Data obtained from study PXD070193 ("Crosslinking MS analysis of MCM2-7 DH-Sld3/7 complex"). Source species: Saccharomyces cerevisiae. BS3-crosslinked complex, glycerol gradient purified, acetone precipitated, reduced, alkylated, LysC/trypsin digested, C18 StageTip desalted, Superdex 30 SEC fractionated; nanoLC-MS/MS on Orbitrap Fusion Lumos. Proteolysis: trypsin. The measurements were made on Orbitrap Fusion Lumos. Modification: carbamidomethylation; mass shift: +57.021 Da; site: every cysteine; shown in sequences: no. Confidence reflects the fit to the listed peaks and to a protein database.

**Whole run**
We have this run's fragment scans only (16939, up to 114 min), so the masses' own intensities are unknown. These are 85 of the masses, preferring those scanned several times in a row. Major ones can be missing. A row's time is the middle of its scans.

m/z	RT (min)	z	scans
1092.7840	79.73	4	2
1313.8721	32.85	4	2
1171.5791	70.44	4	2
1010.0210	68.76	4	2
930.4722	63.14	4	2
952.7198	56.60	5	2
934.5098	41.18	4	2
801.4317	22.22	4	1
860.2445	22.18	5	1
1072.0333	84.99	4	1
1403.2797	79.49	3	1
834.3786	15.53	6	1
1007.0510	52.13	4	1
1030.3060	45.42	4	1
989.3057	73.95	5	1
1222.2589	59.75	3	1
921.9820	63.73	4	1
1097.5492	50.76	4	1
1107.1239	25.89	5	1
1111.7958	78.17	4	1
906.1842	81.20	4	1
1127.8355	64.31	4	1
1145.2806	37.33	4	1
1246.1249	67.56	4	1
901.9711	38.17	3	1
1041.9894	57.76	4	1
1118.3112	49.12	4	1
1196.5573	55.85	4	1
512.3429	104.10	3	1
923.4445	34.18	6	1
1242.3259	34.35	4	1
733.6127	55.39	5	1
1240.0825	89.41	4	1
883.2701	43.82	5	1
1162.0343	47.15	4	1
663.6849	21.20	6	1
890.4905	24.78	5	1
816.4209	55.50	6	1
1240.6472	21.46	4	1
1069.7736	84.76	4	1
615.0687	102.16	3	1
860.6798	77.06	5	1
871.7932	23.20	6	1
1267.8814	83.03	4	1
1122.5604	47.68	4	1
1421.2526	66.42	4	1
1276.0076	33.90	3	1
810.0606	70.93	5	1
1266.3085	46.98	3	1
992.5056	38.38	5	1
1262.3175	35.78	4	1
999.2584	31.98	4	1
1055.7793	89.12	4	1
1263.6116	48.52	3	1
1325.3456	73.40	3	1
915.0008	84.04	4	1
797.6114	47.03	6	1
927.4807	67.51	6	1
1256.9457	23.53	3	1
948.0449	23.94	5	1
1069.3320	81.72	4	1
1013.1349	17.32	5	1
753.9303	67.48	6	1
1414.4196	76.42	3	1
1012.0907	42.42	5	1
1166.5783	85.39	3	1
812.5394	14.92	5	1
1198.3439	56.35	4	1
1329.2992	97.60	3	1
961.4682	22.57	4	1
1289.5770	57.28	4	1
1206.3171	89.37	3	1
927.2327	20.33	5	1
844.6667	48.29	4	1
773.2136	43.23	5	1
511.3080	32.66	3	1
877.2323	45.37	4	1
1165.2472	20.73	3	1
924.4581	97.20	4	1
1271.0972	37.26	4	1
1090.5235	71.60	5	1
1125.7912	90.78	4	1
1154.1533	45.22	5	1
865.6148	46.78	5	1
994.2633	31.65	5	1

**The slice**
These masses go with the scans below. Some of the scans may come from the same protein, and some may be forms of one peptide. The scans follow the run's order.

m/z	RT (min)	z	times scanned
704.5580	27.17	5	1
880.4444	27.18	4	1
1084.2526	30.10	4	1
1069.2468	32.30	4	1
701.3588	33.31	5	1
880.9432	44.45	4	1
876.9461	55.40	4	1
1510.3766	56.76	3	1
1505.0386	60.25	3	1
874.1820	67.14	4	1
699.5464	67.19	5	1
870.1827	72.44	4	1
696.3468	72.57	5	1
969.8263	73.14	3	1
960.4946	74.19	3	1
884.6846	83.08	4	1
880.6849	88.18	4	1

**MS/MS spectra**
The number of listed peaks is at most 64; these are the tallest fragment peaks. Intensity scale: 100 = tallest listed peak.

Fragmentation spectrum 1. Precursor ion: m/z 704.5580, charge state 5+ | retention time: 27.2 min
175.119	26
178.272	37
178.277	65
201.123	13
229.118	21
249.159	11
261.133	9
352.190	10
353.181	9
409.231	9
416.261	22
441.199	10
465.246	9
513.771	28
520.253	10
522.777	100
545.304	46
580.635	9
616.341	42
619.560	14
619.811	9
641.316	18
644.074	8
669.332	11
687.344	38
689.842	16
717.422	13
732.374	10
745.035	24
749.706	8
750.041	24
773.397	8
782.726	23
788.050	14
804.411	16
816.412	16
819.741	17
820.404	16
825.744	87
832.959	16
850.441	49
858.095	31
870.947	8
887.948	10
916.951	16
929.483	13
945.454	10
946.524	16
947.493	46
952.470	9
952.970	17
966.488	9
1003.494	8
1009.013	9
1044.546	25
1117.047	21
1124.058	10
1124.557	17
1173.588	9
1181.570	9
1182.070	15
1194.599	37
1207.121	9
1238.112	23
Proposed peptide: IDTELASHIVDLHM[Oxidation]K[Acetyl]RDEAIEPPFSAEQLR
Probability: 30%
Alternative assignments: something unlisted (confidence 70%)
From: DNA replication licensing factor MCM6 (MCM6, P53091), if the peptide is right
Marked peaks: 522.777 y9^2 | 825.744 b21^3 | 850.441 y7 | 545.304 y4 | 947.493 y8 | 616.341 y5 | 1194.599 b11 | 858.095 b22^3 | 513.771 y9-H2O^2 | 175.119 y1 | 1044.546 y9 | 745.035 b19^3 | 1238.112 b21^2 | 782.726 b20^3 | 416.261 y3 | 229.118 b2 | 1117.047 b19^2 | 201.123 a2 | 929.483 y8-H2O | 441.199 b4-H2O | 352.190 y6^2 | 465.246 y8-H2O^2 | 1173.588 y10

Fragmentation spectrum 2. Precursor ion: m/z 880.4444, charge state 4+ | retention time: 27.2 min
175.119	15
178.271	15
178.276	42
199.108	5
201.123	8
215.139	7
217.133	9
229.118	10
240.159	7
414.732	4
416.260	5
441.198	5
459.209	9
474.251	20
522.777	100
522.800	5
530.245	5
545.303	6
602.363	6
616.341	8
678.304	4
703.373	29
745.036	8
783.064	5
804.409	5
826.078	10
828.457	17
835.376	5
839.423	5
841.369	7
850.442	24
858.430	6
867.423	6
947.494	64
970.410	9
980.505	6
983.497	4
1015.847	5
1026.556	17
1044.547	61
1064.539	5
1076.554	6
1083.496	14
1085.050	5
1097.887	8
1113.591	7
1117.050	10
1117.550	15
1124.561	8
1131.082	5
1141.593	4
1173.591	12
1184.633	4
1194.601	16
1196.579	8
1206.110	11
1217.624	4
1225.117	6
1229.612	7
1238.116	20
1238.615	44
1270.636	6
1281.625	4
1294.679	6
Proposed peptide: IDTELASHIVDLHM[Oxidation]K[Acetyl]RDEAIEPPFSAEQLR
Probability: 75%
Alternative assignments: something unlisted (confidence 25%)
From: DNA replication licensing factor MCM6 (MCM6, P53091), if the peptide is right
Marked peaks: 522.777 y9^2 | 947.494 y8 | 1044.547 y9 | 1238.615 b21^2 13C | 703.373 y6 | 850.442 y7 | 1238.116 b21^2 | 474.251 y8^2 | 1194.601 b11 | 1117.550 b19^2 13C | 175.119 y1 | 1173.591 y10 | 229.118 b2 | 1117.050 b19^2 | 459.209 b4 | 745.036 b19^3 | 201.123 a2 | 616.341 y5 | 980.505 b9 | 545.303 y4 | 867.423 b8 | 839.423 a8 | 416.260 y3 | 441.198 b4-H2O

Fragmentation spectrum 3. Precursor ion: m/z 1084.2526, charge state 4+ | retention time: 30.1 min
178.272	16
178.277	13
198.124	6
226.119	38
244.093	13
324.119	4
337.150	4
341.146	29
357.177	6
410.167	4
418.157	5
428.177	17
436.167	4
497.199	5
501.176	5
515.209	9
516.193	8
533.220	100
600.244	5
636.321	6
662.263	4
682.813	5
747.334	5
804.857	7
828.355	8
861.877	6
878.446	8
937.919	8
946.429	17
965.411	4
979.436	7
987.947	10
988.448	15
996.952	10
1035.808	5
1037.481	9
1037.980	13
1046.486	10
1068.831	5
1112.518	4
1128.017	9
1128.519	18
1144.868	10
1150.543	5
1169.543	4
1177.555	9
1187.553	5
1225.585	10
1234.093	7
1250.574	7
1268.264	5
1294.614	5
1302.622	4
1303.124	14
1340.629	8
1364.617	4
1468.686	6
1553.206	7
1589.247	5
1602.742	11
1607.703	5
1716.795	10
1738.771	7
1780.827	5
Proposed peptide: HNLRDLENEENENNK[Acetyl]TVYVIHPNCEVLDQLEPQDSS
Probability: 40%
Alternative assignments: something unlisted (confidence 60%)
From: DNA replication licensing factor MCM6 (MCM6, P53091), if the peptide is right
Marked peaks: 533.220 y5 | 226.119 internal PQ | 341.146 internal PQD | 1128.519 b18^2 13C | 428.177 internal PQDS | 946.429 b15^2 | 988.448 b16-NH3^2 | 244.093 internal EN | 1037.980 b17-NH3^2 | 987.947 b16-H2O^2 | 1046.486 b17^2 | 996.952 b16^2 | 1225.585 b20-NH3^2 | 1177.555 b19^2 | 1037.481 b17-H2O^2 | 515.209 y5-H2O | 1128.017 b18^2 | 516.193 y5-NH3 | 878.446 b7 | 937.919 b15-NH3^2 | 1250.574 b10 | 1234.093 b20^2 | 198.124 internal PQ-CO | 636.321 b5 | 357.177 internal LEN | 600.244 internal PNCEV | 682.813 b11^2 | 1607.703 b13 | 418.157 y4-H2O | 501.176 internal PNCE | 747.334 b12^2 | 436.167 y4 | 662.263 y6 | 1364.617 b11 | 1302.622 b21^2

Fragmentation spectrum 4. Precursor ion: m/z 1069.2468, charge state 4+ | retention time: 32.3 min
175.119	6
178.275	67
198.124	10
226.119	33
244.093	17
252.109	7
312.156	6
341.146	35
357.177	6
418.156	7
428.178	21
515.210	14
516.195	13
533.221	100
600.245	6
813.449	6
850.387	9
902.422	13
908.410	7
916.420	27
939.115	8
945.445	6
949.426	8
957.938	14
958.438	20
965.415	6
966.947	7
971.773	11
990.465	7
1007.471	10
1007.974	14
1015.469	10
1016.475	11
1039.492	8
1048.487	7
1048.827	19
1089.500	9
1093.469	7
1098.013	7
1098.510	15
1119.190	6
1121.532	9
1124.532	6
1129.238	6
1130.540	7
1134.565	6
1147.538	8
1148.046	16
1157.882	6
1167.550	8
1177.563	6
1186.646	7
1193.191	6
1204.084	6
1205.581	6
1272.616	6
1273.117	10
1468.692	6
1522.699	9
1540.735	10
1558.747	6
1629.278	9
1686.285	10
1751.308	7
Proposed peptide: HNLRDLENEENE[Dehydrated]NNKTVYVIHPNCEVLDQLEPQDSS
Probability: 15%
Alternative assignments: HNLRDLENEE[Dehydrated]NENNKTVYVIHPNCEVLDQLEPQDSS (confidence 15%); something unlisted (confidence 70%)
The fragments leave the site open.
From: DNA replication licensing factor MCM6 (MCM6, P53091), if the peptide is right
Marked peaks under the best match: 533.221 y5 | 341.146 internal PQD | 226.119 internal PQ | 916.420 b15^2 | 428.178 internal PQDS | 958.438 b16-NH3^2 | 1048.827 b26^3 13C | 244.093 internal EN | 1148.046 b19^2 13C | 1098.510 b18^2 13C | 1007.974 b17-NH3^2 | 957.938 b16-H2O^2 | 515.210 y5-H2O | 516.195 y5-NH3 | 1016.475 b17^2 | 1686.285 b28^2 | 1273.117 b21^2 13C | 1015.469 b25^3 | 198.124 internal PQ-CO | 1007.471 b17-H2O^2 | 1522.699 b25^2 | 1089.500 b18-NH3^2 | 1121.532 b9 | 1147.538 b19^2 | 1098.013 b18^2 | 966.947 b16^2 | 1048.487 b26^3 | 418.156 y4-H2O | 252.109 b2 | 1124.532 b28^3 | 600.245 internal PNCEV | 1204.084 b20^2 | 1272.616 b21^2 | 357.177 internal LEN

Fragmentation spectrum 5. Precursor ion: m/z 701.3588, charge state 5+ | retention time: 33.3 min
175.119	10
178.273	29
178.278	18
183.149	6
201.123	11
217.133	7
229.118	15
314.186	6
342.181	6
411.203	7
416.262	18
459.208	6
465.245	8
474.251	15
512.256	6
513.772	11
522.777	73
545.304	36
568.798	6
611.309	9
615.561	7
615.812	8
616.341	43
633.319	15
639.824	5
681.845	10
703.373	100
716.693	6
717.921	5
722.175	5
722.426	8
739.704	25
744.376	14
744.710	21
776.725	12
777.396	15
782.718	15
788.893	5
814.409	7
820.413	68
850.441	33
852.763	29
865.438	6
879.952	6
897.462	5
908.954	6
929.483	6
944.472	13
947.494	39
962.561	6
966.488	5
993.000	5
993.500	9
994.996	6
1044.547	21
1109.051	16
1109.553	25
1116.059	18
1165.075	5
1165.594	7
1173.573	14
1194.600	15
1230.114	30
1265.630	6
Proposed peptide: IDTELASHIVDLHMK[Acetyl]RDEAIEPPFSAEQLR
Probability: 35%
Alternative assignments: something unlisted (confidence 65%)
From: DNA replication licensing factor MCM6 (MCM6, P53091), if the peptide is right
Marked peaks: 703.373 y6 | 522.777 y9^2 | 820.413 b21^3 | 616.341 y5 | 947.494 y8 | 545.304 y4 | 850.441 y7 | 1230.114 b21^2 | 852.763 b22^3 | 739.704 b19^3 | 1109.553 b19^2 13C | 1044.547 y9 | 416.262 y3 | 1109.051 b19^2 | 1194.600 b11 | 777.396 b20^3 | 229.118 b2 | 474.251 y8^2 | 513.772 y9-H2O^2 | 201.123 a2 | 175.119 y1 | 465.245 y8-H2O^2 | 1165.594 b20^2 | 342.181 internal PPF | 459.208 b4 | 929.483 y8-H2O

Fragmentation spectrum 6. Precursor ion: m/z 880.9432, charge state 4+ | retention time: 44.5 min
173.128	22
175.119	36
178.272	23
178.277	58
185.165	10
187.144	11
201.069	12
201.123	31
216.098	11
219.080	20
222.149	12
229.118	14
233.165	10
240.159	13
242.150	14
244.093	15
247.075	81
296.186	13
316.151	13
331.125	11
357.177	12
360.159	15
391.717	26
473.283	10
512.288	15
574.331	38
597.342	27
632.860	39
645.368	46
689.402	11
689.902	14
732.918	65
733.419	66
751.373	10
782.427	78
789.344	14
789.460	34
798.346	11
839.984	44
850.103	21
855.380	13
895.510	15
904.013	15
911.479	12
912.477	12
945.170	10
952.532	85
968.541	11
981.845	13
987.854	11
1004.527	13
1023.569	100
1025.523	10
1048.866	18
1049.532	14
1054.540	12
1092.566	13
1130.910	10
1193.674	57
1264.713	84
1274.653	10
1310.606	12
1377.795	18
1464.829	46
Proposed peptide: MDISDQVAIHEAM[Oxidation]EQQTISIAK[Acetyl]AGIHATLNAR
Probability: 90%
From: DNA replication licensing factor MCM6 (MCM6, P53091)
Marked peaks: 1023.569 y10 | 952.532 y9 | 1264.713 y12 | 247.075 b2 | 782.427 y7 | 733.419 y14^2 13C | 732.918 y14^2 | 1193.674 y11 | 1464.829 y14 | 645.368 y6 | 839.984 y16^2 | 632.860 y12^2 | 574.331 y5 | 175.119 y1 | 789.460 y15^2 | 201.123 internal IS | 597.342 y11^2 | 391.717 y7^2 | 173.128 internal IS-CO | 850.103 y23^3 | 219.080 a2 | 1377.795 y13 | 904.013 y17^2 | 360.159 b3 | 244.093 internal DQ | 895.510 y8 | 512.288 y10^2 | 242.150 internal AK[Acetyl] | 689.902 y13^2 13C | 789.344 b7 | 229.118 internal DI | 316.151 internal DIS | 911.479 y25^3 | 1310.606 b12 | 689.402 y13^2 | 216.098 internal DQ-CO | 331.125 internal SDQ | 473.283 y4 | 1274.653 y23^2 | 1025.523 y28^3

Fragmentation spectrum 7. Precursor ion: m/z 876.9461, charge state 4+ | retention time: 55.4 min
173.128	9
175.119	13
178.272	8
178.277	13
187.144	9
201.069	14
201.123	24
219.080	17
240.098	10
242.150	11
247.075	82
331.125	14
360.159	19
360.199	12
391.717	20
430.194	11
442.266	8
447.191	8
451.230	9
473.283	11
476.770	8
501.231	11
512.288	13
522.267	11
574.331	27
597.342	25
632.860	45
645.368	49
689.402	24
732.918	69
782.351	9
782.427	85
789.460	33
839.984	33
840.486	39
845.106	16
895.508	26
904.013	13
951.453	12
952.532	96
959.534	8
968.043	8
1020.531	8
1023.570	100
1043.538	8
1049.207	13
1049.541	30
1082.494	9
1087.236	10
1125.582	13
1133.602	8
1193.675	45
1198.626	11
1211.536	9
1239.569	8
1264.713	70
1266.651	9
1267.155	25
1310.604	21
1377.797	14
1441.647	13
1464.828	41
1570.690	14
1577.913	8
Relative to scan 6, the neutral mass is about 15.99 Da lighter. Recurring here: scan 6's y12^2, y13, y13^2, y14, y14^2, y15^2, y16^2 and y17^2. Shifted by that mass, divided by the ion's charge: that scan's y23^2 to 1266.651.
Proposed peptide: MDISDQVAIHEAMEQQTISIAK[Acetyl]AGIHATLNAR
Probability: 90%
From: DNA replication licensing factor MCM6 (MCM6, P53091)
Marked peaks: 1023.570 y10 | 952.532 y9 | 782.427 y7 | 247.075 b2 | 1264.713 y12 | 732.918 y14^2 | 645.368 y6 | 1193.675 y11 | 632.860 y12^2 | 1464.828 y14 | 840.486 y16^2 13C | 789.460 y15^2 | 839.984 y16^2 | 574.331 y5 | 895.508 y8 | 1267.155 y23^2 13C | 597.342 y11^2 | 689.402 y13^2 | 201.123 internal IS | 1310.604 b12 | 391.717 y7^2 | 360.159 b3 | 219.080 a2 | 1377.797 y13 | 1570.690 b14 | 331.125 internal SDQ | 175.119 y1 | 1441.647 b13 | 512.288 y10^2 | 904.013 y17^2 | 360.199 y3 | 473.283 y4 | 242.150 internal AK[Acetyl] | 430.194 internal SDQV | 173.128 internal IS-CO | 451.230 internal AIHE | 1266.651 y23^2 | 959.534 y18-NH3^2 | 1577.913 y15 | 442.266 internal SIAK[Acetyl] | 1239.569 b11 | 476.770 y9^2 | 447.191 b4 | 1133.602 y21^2 | 968.043 y18^2

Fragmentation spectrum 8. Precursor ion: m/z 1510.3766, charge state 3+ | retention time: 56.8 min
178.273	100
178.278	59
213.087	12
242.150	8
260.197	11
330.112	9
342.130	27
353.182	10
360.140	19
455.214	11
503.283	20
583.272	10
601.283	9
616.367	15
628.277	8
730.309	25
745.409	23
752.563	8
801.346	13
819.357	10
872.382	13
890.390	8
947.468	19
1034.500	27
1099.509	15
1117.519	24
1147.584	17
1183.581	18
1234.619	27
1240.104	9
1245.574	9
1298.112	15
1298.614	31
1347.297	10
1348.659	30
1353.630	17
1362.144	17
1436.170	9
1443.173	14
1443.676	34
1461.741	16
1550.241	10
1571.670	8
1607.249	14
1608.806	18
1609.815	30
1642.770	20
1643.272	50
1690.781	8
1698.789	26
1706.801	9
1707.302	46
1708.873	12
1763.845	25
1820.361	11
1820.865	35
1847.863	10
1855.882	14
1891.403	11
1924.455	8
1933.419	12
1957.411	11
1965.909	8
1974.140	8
Proposed peptide: ETELQM[Oxidation]AANLQANNVYQDN[Deamidated]ERDQEVFLNSLSSDEINELK
Probability: 25%
Alternative assignments: ETELQM[Oxidation]AANLQANN[Deamidated]VYQDNERDQEVFLNSLSSDEINELK (confidence 25%); ETELQM[Oxidation]AANLQANNVYQ[Deamidated]DNERDQEVFLNSLSSDEINELK (confidence 20%); ETELQM[Oxidation]AANLQANNVYQDNERDQ[Deamidated]EVFLNSLSSDEINELK (confidence 10%); something unlisted (confidence 20%)
The fragments leave the site open.
From: DNA replication licensing factor MCM6 (MCM6, P53091), if the peptide is right
Marked peaks under the best match: 1643.272 y28^2 13C | 1820.865 y31^2 13C | 1443.676 y24^2 | 1298.614 b12-H2O | 1609.815 y14 13C | 1348.659 y12 | 342.130 b3-H2O | 1234.619 y11 | 1034.500 y9 | 730.309 b6-H2O | 1117.519 b10 | 745.409 y6 | 503.283 y4 | 1642.770 y28^2 | 947.468 y8 | 360.140 b3 | 1608.806 y14 | 1362.144 y23^2 | 1147.584 y10 | 1353.630 y23-NH3^2 | 1461.741 y13 | 1298.112 y22^2 | 1099.509 b10-H2O | 616.367 y5 | 1607.249 y27^2 | 1855.882 y32^2 | 801.346 b7-H2O | 872.382 b8-H2O | 213.087 b2-H2O | 1820.361 y31^2 | 1891.403 y33^2 | 260.197 y2 | 455.214 b4-H2O | 819.357 b7 | 1550.241 y26^2 | 583.272 b5-H2O | 1706.801 y29^2 | 601.283 b5 | 1245.574 b11 | 890.390 b8 | 242.150 internal LQ

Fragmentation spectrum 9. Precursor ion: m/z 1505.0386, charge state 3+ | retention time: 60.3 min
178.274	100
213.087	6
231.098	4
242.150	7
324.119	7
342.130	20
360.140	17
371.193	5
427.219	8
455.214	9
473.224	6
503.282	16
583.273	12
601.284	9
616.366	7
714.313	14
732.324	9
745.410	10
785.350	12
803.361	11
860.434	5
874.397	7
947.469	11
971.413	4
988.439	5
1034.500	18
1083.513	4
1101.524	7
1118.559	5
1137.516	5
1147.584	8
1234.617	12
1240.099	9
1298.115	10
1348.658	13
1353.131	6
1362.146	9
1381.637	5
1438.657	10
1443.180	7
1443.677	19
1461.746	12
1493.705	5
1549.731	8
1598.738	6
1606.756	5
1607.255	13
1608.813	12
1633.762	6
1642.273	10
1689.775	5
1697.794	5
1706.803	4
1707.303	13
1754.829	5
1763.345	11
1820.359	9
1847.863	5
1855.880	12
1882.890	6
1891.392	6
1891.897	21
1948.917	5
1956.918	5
Proposed peptide: ETELQMAANLQ[Deamidated]ANNVYQDNERDQEVFLNSLSSDEINELK
Probability: 70%
Alternative assignments: ETELQMAANLQAN[Deamidated]NVYQDNERDQEVFLNSLSSDEINELK (confidence 20%)
The fragments leave the site open.
From: DNA replication licensing factor MCM6 (MCM6, P53091)
Marked peaks under the best match: 1891.897 y33^2 13C | 342.130 b3-H2O | 1443.677 y24^2 13C | 1034.500 y9 | 360.140 b3 | 503.282 y4 | 714.313 b6-H2O | 1348.658 y12 | 1707.303 y29^2 13C | 1607.255 y27^2 13C | 785.350 b7-H2O | 1608.813 y14 | 1855.880 y32^2 | 1461.746 y13 | 583.273 b5-H2O | 1234.617 y11 | 947.469 y8 | 803.361 b7 | 1763.345 y30^2 | 745.410 y6 | 1642.273 y28^2 | 455.214 b4-H2O | 601.284 b5 | 732.324 b6 | 1820.359 y31^2 | 1240.099 y21^2 | 1147.584 y10 | 1549.731 y26^2 | 242.150 internal LQ | 616.366 y5 | 1443.180 y24^2 | 874.397 b8 | 1101.524 b10 | 1633.762 y28-NH3^2 | 1353.131 y23-NH3^2 | 1882.890 y33-NH3^2 | 213.087 b2-H2O | 1891.392 y33^2 | 473.224 b4 | 1754.829 y30-NH3^2 | 371.193 internal ELQ | 860.434 y7 | 1606.756 y27^2 | 1697.794 y29-H2O^2 | 988.439 b9 | 1956.918 y34^2 | 1118.559 y19^2 | 1083.513 b10-H2O | 1706.803 y29^2 | 971.413 b9-NH3 | 231.098 b2

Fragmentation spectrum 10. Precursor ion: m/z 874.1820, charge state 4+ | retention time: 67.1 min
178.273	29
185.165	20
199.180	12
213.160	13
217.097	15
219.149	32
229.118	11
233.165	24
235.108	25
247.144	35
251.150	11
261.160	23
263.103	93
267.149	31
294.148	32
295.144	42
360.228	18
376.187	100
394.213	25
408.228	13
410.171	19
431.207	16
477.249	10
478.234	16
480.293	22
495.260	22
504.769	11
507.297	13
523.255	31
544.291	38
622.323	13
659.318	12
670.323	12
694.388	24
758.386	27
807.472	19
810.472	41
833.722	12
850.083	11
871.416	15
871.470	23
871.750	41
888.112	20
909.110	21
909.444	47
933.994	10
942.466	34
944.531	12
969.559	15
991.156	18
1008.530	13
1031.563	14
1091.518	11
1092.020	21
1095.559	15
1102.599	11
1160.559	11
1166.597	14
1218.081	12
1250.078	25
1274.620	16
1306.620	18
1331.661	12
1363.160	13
Proposed peptide: FDLFFVILDDCNEKIDTELASHIVDLHM[Oxidation]K
Probability: 99%
From: DNA replication licensing factor MCM6 (MCM6, P53091)
Marked peaks: 376.187 b3 | 263.103 b2 | 909.444 y23^3 13C | 295.144 internal FF | 871.750 y22^3 13C | 544.291 y4 | 247.144 internal FV | 294.148 y2 | 219.149 internal FV-CO | 523.255 b4 | 267.149 internal FF-CO | 758.386 y6 | 394.213 internal FFV | 235.108 a2 | 1250.078 y21^2 | 694.388 y6-CH4SO | 233.165 internal LF-CO | 871.470 y7 | 261.160 internal LF | 480.293 y4-CH4SO | 495.260 a4 | 909.110 y23^3 | 185.165 internal VI-CO | 807.472 y7-CH4SO | 1306.620 y22^2 | 360.228 internal FVI | 991.156 y25^3 | 1274.620 y22-CH4SO^2 | 431.207 y3 | 1095.559 y9 | 871.416 y22^3 | 1031.563 y9-CH4SO | 1166.597 y10 | 1008.530 y8 | 213.160 internal VI | 408.228 internal LFF | 1363.160 y23^2 | 507.297 internal LFFV | 670.323 b5 | 833.722 y21^3 | 1218.081 y21-CH4SO^2 | 944.531 y8-CH4SO | 659.318 y5 | 229.118 internal DL | 251.150 internal HI | 504.769 y8^2 | 1102.599 y10-CH4SO

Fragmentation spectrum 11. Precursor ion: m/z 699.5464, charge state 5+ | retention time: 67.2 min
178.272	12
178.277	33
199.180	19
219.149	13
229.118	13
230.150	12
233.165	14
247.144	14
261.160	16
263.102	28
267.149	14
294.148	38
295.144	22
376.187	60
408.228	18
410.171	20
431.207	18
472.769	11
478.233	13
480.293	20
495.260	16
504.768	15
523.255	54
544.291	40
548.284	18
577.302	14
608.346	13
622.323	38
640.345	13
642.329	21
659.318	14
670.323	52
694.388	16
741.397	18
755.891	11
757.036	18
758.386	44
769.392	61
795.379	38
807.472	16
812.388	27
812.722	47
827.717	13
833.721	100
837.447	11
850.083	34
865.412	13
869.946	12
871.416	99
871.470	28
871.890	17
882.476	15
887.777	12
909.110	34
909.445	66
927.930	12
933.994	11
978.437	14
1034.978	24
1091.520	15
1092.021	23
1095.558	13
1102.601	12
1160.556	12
The same neutral mass as scan 10, at another charge and at about the same time. Shared peaks include scan 10's y5, y6, y7, y8^2, y9, y21^3, y22^3 and y23^3.
Proposed peptide: FDLFFVILDDCNEKIDTELASHIVDLHM[Oxidation]K
Probability: 99%
From: DNA replication licensing factor MCM6 (MCM6, P53091)
Marked peaks: 833.721 y21^3 | 871.416 y22^3 | 909.445 y23^3 13C | 769.392 b6 | 376.187 b3 | 523.255 b4 | 670.323 b5 | 758.386 y6 | 544.291 y4 | 294.148 y2 | 795.379 y20^3 | 909.110 y23^3 | 871.470 y7 | 263.102 b2 | 1034.978 b17-NH3^2 | 295.144 internal FF | 642.329 a5 | 480.293 y4-CH4SO | 741.397 a6 | 431.207 y3 | 548.284 y9^2 | 757.036 y19^3 | 408.228 internal LFF | 807.472 y7-CH4SO | 495.260 a4 | 694.388 y6-CH4SO | 261.160 internal LF | 882.476 b7 | 504.768 y8^2 | 659.318 y5 | 247.144 internal FV | 267.149 internal FF-CO | 233.165 internal LF-CO | 229.118 internal DL | 608.346 y11-CH4SO^2 | 640.345 y11^2 | 219.149 internal FV-CO | 1095.558 y9 | 1102.601 y10-CH4SO | 230.150 y2-CH4SO | 472.769 y8-CH4SO^2

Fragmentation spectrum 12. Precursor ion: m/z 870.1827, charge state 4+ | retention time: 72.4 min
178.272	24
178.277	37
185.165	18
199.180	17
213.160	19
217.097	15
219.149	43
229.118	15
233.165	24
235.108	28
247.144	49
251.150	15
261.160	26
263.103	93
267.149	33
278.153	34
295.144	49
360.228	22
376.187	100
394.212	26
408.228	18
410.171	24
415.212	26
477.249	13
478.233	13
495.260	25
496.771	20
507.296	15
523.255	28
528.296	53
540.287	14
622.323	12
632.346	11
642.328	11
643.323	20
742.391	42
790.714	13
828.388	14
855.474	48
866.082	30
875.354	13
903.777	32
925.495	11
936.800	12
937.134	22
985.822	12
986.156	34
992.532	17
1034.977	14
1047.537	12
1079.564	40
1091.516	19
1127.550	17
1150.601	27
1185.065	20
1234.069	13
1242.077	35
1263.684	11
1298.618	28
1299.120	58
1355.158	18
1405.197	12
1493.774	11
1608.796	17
Relative to scan 11, the neutral mass is about 15.99 Da lighter. Shared peaks include scan 11's b2, b3 and b4. Shifted by that mass: scan 11's y2 to 278.153, y3 to 415.212, y4 to 528.296, y5 to 643.323, y6 to 742.391.
Proposed peptide: FDLFFVILDDCNEKIDTELASHIVDLHMK
Probability: 99%
From: DNA replication licensing factor MCM6 (MCM6, P53091)
Marked peaks: 376.187 b3 | 263.103 b2 | 1299.120 y22^2 13C | 528.296 y4 | 295.144 internal FF | 247.144 internal FV | 855.474 y7 | 219.149 internal FV-CO | 742.391 y6 | 1079.564 y9 | 1242.077 y21^2 | 986.156 y25^3 13C | 278.153 y2 | 267.149 internal FF-CO | 903.777 y23^3 | 866.082 y22^3 | 1298.618 y22^2 | 523.255 b4 | 235.108 a2 | 1150.601 y10 | 394.212 internal FFV | 261.160 internal LF | 415.212 y3 | 495.260 a4 | 233.165 internal LF-CO | 937.134 y24^3 13C | 360.228 internal FVI | 496.771 y8^2 | 643.323 y5 | 213.160 internal VI | 185.165 internal VI-CO | 1355.158 y23^2 | 408.228 internal LFF | 992.532 y8 | 1608.796 y14 | 507.296 internal LFFV | 229.118 internal DL | 251.150 internal HI | 828.388 y21^3 | 540.287 y9^2 | 1034.977 b17-NH3^2 | 985.822 y25^3 | 936.800 y24^3 | 1263.684 y11 | 1493.774 y13 | 925.495 y16^2 | 632.346 y11^2

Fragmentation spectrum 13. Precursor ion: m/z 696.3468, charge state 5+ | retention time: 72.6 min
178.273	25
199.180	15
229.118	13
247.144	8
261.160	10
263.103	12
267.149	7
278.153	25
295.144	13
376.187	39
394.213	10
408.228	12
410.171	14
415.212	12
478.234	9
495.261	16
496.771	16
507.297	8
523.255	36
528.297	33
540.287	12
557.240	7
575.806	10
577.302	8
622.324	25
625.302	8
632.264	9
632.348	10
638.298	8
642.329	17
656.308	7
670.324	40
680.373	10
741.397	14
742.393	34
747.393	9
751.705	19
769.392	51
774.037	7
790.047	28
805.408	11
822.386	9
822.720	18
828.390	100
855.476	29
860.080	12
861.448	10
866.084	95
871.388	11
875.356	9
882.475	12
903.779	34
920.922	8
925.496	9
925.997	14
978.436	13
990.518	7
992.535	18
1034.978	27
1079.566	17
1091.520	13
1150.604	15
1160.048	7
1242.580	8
Same neutral mass as scan 12, at another charge and at about the same time. Shared peaks include that scan's y9, y9^2, y10, y11^2, y16^2, y21^3, y22^3 and y23^3.
Proposed peptide: FDLFFVILDDCNEKIDTELASHIVDLHMK
Probability: 99%
From: DNA replication licensing factor MCM6 (MCM6, P53091)
Marked peaks: 828.390 y21^3 | 866.084 y22^3 | 769.392 b6 | 670.324 b5 | 376.187 b3 | 523.255 b4 | 903.779 y23^3 | 742.393 y6 | 528.297 y4 | 855.476 y7 | 790.047 y20^3 | 1034.978 b17-NH3^2 | 278.153 y2 | 751.705 y19^3 | 992.535 y8 | 1079.566 y9 | 642.329 a5 | 495.261 a4 | 496.771 y8^2 | 1150.604 y10 | 741.397 a6 | 925.997 y16^2 13C | 229.118 internal DL | 295.144 internal FF | 408.228 internal LFF | 263.103 b2 | 540.287 y9^2 | 882.475 b7 | 415.212 y3 | 575.806 y10^2 | 394.213 internal FFV | 632.348 y11^2 | 861.448 y15^2 | 261.160 internal LF | 925.496 y16^2 | 747.393 y13^2 | 507.297 internal LFFV | 247.144 internal FV | 267.149 internal FF-CO

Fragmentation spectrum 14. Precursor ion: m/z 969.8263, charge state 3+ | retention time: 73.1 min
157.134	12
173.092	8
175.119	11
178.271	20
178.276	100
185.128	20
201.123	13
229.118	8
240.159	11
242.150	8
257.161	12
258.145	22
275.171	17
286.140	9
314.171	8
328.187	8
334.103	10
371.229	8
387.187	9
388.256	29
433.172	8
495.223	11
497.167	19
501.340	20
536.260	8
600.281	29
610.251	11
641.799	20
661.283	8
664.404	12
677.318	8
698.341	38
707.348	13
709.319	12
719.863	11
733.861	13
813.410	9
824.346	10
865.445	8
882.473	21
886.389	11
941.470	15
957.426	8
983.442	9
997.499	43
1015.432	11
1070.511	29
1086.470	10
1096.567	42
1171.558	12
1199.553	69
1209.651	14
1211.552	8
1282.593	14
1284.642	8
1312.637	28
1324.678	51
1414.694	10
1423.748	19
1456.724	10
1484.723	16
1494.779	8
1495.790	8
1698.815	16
Proposed peptide: IAEVDREGAEELTAVDIVDW[Dioxidation]YLLQK
Probability: 90%
From: DNA replication licensing factor MCM6 (MCM6, P53091)
Marked peaks: 1199.553 b11 | 1324.678 y10 | 997.499 y7 | 1096.567 y8 | 698.341 b13-H2O^2 | 1070.511 b10 | 388.256 y3 | 600.281 b11^2 | 1312.637 b12 | 258.145 y2-NH3 | 882.473 y6 | 501.340 y4 | 185.128 b2 | 497.167 internal DW[Dioxidation]Y | 1423.748 y11 | 275.171 y2 | 1698.815 b16 | 1484.723 b14 | 941.470 b9 | 1209.651 y9 | 707.348 b13^2 | 201.123 internal EV-CO | 733.861 b14-H2O^2 | 257.161 y2-H2O | 1171.558 a11 | 157.134 a2 | 664.404 y5 | 495.223 internal W[Dioxidation]YL | 610.251 internal DW[Dioxidation]YL | 334.103 internal DW[Dioxidation] | 1456.724 a14 | 813.410 b7 | 286.140 internal AVD | 387.187 internal TAVD | 242.150 internal LQ | 1495.790 y12 13C | 1284.642 a12 | 173.092 internal TA | 1494.779 y12 | 229.118 internal EV | 433.172 internal VDW[Dioxidation] | 314.171 b3 | 328.187 internal VDI | 865.445 y6-NH3 | 371.229 y3-NH3

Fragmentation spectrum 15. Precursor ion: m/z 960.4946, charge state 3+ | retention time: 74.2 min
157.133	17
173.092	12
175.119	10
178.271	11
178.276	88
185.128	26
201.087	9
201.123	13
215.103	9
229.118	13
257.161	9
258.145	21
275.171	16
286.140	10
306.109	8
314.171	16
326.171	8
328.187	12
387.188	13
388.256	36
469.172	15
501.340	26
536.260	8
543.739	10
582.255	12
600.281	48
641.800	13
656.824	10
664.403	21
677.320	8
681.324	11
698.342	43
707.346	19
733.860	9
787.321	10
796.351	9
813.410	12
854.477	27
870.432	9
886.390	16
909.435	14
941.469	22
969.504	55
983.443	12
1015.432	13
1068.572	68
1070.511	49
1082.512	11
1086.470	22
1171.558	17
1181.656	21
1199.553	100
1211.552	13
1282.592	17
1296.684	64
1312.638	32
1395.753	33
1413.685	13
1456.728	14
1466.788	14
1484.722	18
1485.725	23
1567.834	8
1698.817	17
Compared with scan 14, this peptide measures about 28.00 Da lighter. Shared peaks include scan 14's b12, b13^2, b14, b16, y2, y3, y4 and y5. Shifted by that mass: that scan's y6 to 854.477, y7 to 969.504, y8 to 1068.572, y9 to 1181.656, y10 to 1296.684.
Proposed peptide: IAEVDREGAEELTAVDIVDW[Trp->Kynurenin]YLLQK
Probability: 90%
From: DNA replication licensing factor MCM6 (MCM6, P53091)
Marked peaks: 1199.553 b11 | 1068.572 y8 | 1296.684 y10 | 969.504 y7 | 1070.511 b10 | 600.281 b11^2 | 698.342 b13-H2O^2 | 388.256 y3 | 1395.753 y11 | 1312.638 b12 | 854.477 y6 | 501.340 y4 | 185.128 b2 | 1485.725 b14 13C | 941.469 b9 | 1181.656 y9 | 664.403 y5 | 258.145 y2-NH3 | 707.346 b13^2 | 1484.722 b14 | 157.133 a2 | 1171.558 a11 | 1698.817 b16 | 314.171 b3 | 275.171 y2 | 469.172 internal DW[Trp->Kynurenin]Y | 1466.788 y12 | 1456.728 a14 | 201.123 internal EV-CO | 229.118 internal EV | 1413.685 b13 | 387.188 internal TAVD | 173.092 internal TA | 582.255 internal DW[Trp->Kynurenin]YL | 328.187 internal VDI | 813.410 b7 | 286.140 internal AVD | 656.824 b12^2 | 870.432 b8 | 257.161 y2-H2O | 215.103 internal VD | 733.860 b14-H2O^2 | 201.087 internal AE | 306.109 internal DW[Trp->Kynurenin] | 1567.834 y13

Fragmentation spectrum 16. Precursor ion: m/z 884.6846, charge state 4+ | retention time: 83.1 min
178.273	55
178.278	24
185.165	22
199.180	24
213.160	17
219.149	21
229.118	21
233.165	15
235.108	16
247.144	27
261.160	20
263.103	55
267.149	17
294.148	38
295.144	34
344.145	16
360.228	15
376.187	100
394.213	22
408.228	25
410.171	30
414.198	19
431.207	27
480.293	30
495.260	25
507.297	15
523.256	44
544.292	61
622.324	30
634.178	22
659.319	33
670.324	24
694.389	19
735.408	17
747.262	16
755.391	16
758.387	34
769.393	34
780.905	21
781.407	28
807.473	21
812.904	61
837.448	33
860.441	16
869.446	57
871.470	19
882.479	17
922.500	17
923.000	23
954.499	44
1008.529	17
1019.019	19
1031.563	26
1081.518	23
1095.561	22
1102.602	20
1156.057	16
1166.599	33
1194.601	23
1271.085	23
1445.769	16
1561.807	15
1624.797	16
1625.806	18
Relative to scan 10, the neutral mass is about 42.01 Da heavier. The peaks in common include that scan's y3, y4, y5, y6, y7, y8, y9 and y10. Shifted by that mass, divided by the ion's charge: that scan's y21^2 to 1271.085.
Proposed peptide: FDLFFVILDDCNEK[Acetyl]IDTELASHIVDLHM[Oxidation]K
Probability: 90%
From: DNA replication licensing factor MCM6 (MCM6, P53091)
Marked peaks: 376.187 b3 | 812.904 y14^2 | 544.292 y4 | 869.446 y15^2 | 263.103 b2 | 523.256 b4 | 954.499 y16^2 | 294.148 y2 | 769.393 b6 | 758.387 y6 | 295.144 internal FF | 1166.599 y10 | 837.448 y15-CH4SO^2 | 659.319 y5 | 480.293 y4-CH4SO | 781.407 y14-CH4SO^2 13C | 431.207 y3 | 247.144 internal FV | 1031.563 y9-CH4SO | 408.228 internal LFF | 495.260 a4 | 670.324 b5 | 923.000 y16-CH4SO^2 13C | 1271.085 y21^2 | 394.213 internal FFV | 1095.561 y9 | 185.165 internal VI-CO | 780.905 y14-CH4SO^2 | 807.473 y7-CH4SO | 229.118 internal DL | 219.149 internal FV-CO | 261.160 internal LF | 1102.602 y10-CH4SO | 414.198 internal NEK[Acetyl] | 1019.019 y17^2 | 694.389 y6-CH4SO | 871.470 y7 | 1625.806 y14 13C | 1008.529 y8 | 882.479 b7 | 922.500 y16-CH4SO^2 | 267.149 internal FF-CO | 213.160 internal VI | 1624.797 y14 | 344.145 internal LDD | 235.108 a2 | 1156.057 y19^2 | 755.391 y13^2 | 860.441 y15-H2O^2 | 1445.769 y13-CH4SO | 360.228 internal FVI | 507.297 internal LFFV | 233.165 internal LF-CO

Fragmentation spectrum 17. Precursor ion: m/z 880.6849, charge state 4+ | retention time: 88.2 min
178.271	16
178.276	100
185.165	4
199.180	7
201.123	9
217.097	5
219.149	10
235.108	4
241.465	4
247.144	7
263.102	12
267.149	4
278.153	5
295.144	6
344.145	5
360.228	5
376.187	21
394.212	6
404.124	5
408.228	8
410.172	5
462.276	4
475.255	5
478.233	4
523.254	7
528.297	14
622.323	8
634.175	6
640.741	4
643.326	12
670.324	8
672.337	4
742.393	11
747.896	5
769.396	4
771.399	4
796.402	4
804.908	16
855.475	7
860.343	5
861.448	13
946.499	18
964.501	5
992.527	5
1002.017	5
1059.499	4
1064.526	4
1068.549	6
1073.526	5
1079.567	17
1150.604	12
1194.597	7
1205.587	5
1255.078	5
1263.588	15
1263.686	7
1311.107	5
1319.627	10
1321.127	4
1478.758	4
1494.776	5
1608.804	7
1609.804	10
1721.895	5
Against scan 16, the neutral mass is about 16.00 Da lighter. Recurring here: that scan's b2, b3, b4, b5 and b6. Shifted by that mass: that scan's y2 to 278.153, y4 to 528.297, y5 to 643.326, y6 to 742.393, y7 to 855.475.
Proposed peptide: FDLFFVILDDCNEK[Acetyl]IDTELASHIVDLHMK
Probability: 90%
From: DNA replication licensing factor MCM6 (MCM6, P53091)
Marked peaks: 376.187 b3 | 946.499 y16^2 | 1079.567 y9 | 804.908 y14^2 | 528.297 y4 | 861.448 y15^2 | 263.102 b2 | 643.326 y5 | 1150.604 y10 | 742.393 y6 | 1319.627 y22^2 | 219.149 internal FV-CO | 1609.804 y14 13C | 408.228 internal LFF | 670.324 b5 | 523.254 b4 | 1263.686 y11 | 855.475 y7 | 247.144 internal FV | 1608.804 y14 | 295.144 internal FF | 394.212 internal FFV | 992.527 y8 | 1721.895 y15 | 404.124 internal CNE | 360.228 internal FVI | 1002.017 y17-H2O^2 | 344.145 internal LDD | 1311.107 y22-NH3^2 | 278.153 y2 | 235.108 a2 | 267.149 internal FF-CO | 769.396 b6

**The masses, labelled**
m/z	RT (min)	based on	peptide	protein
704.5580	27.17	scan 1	IDTELASHIVDLHM[Oxidation]K[Acetyl]RDEAIEPPFSAEQLR (only a guess)	MCM6, if the peptide is right
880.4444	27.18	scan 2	IDTELASHIVDLHM[Oxidation]K[Acetyl]RDEAIEPPFSAEQLR (uncertain)	MCM6, if the peptide is right
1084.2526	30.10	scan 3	HNLRDLENEENENNK[Acetyl]TVYVIHPNCEVLDQLEPQDSS (only a guess)	MCM6, if the peptide is right
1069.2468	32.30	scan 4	HNLRDLENEENE[Dehydrated]NNKTVYVIHPNCEVLDQLEPQDSS (only a guess)	MCM6, if the peptide is right
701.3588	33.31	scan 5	IDTELASHIVDLHMK[Acetyl]RDEAIEPPFSAEQLR (only a guess)	MCM6, if the peptide is right
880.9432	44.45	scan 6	MDISDQVAIHEAM[Oxidation]EQQTISIAK[Acetyl]AGIHATLNAR	MCM6
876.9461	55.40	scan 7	MDISDQVAIHEAMEQQTISIAK[Acetyl]AGIHATLNAR	MCM6
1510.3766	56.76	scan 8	ETELQM[Oxidation]AANLQANNVYQDN[Deamidated]ERDQEVFLNSLSSDEINELK (only a guess)	MCM6, if the peptide is right
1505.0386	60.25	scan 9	ETELQMAANLQ[Deamidated]ANNVYQDNERDQEVFLNSLSSDEINELK (site uncertain)	MCM6
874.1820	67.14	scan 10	FDLFFVILDDCNEKIDTELASHIVDLHM[Oxidation]K	MCM6
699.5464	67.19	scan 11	FDLFFVILDDCNEKIDTELASHIVDLHM[Oxidation]K	MCM6
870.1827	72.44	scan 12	FDLFFVILDDCNEKIDTELASHIVDLHMK	MCM6
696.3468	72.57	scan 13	FDLFFVILDDCNEKIDTELASHIVDLHMK	MCM6
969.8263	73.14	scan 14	IAEVDREGAEELTAVDIVDW[Dioxidation]YLLQK	MCM6
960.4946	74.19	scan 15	IAEVDREGAEELTAVDIVDW[Trp->Kynurenin]YLLQK	MCM6
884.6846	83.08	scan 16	FDLFFVILDDCNEK[Acetyl]IDTELASHIVDLHM[Oxidation]K	MCM6
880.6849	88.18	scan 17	FDLFFVILDDCNEK[Acetyl]IDTELASHIVDLHMK	MCM6

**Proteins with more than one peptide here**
- Scans 6, 7, 9, 10, 11, 12, 13, 14, 15, 16 and 17: 4 peptides of DNA replication licensing factor MCM6 (MCM6, P53091). These scans cover residues 479-517, 644-675, 709-737 and 920-944 of its 1017 residues. Scans 1, 2, 3, 4, 5 and 8 may belong here too.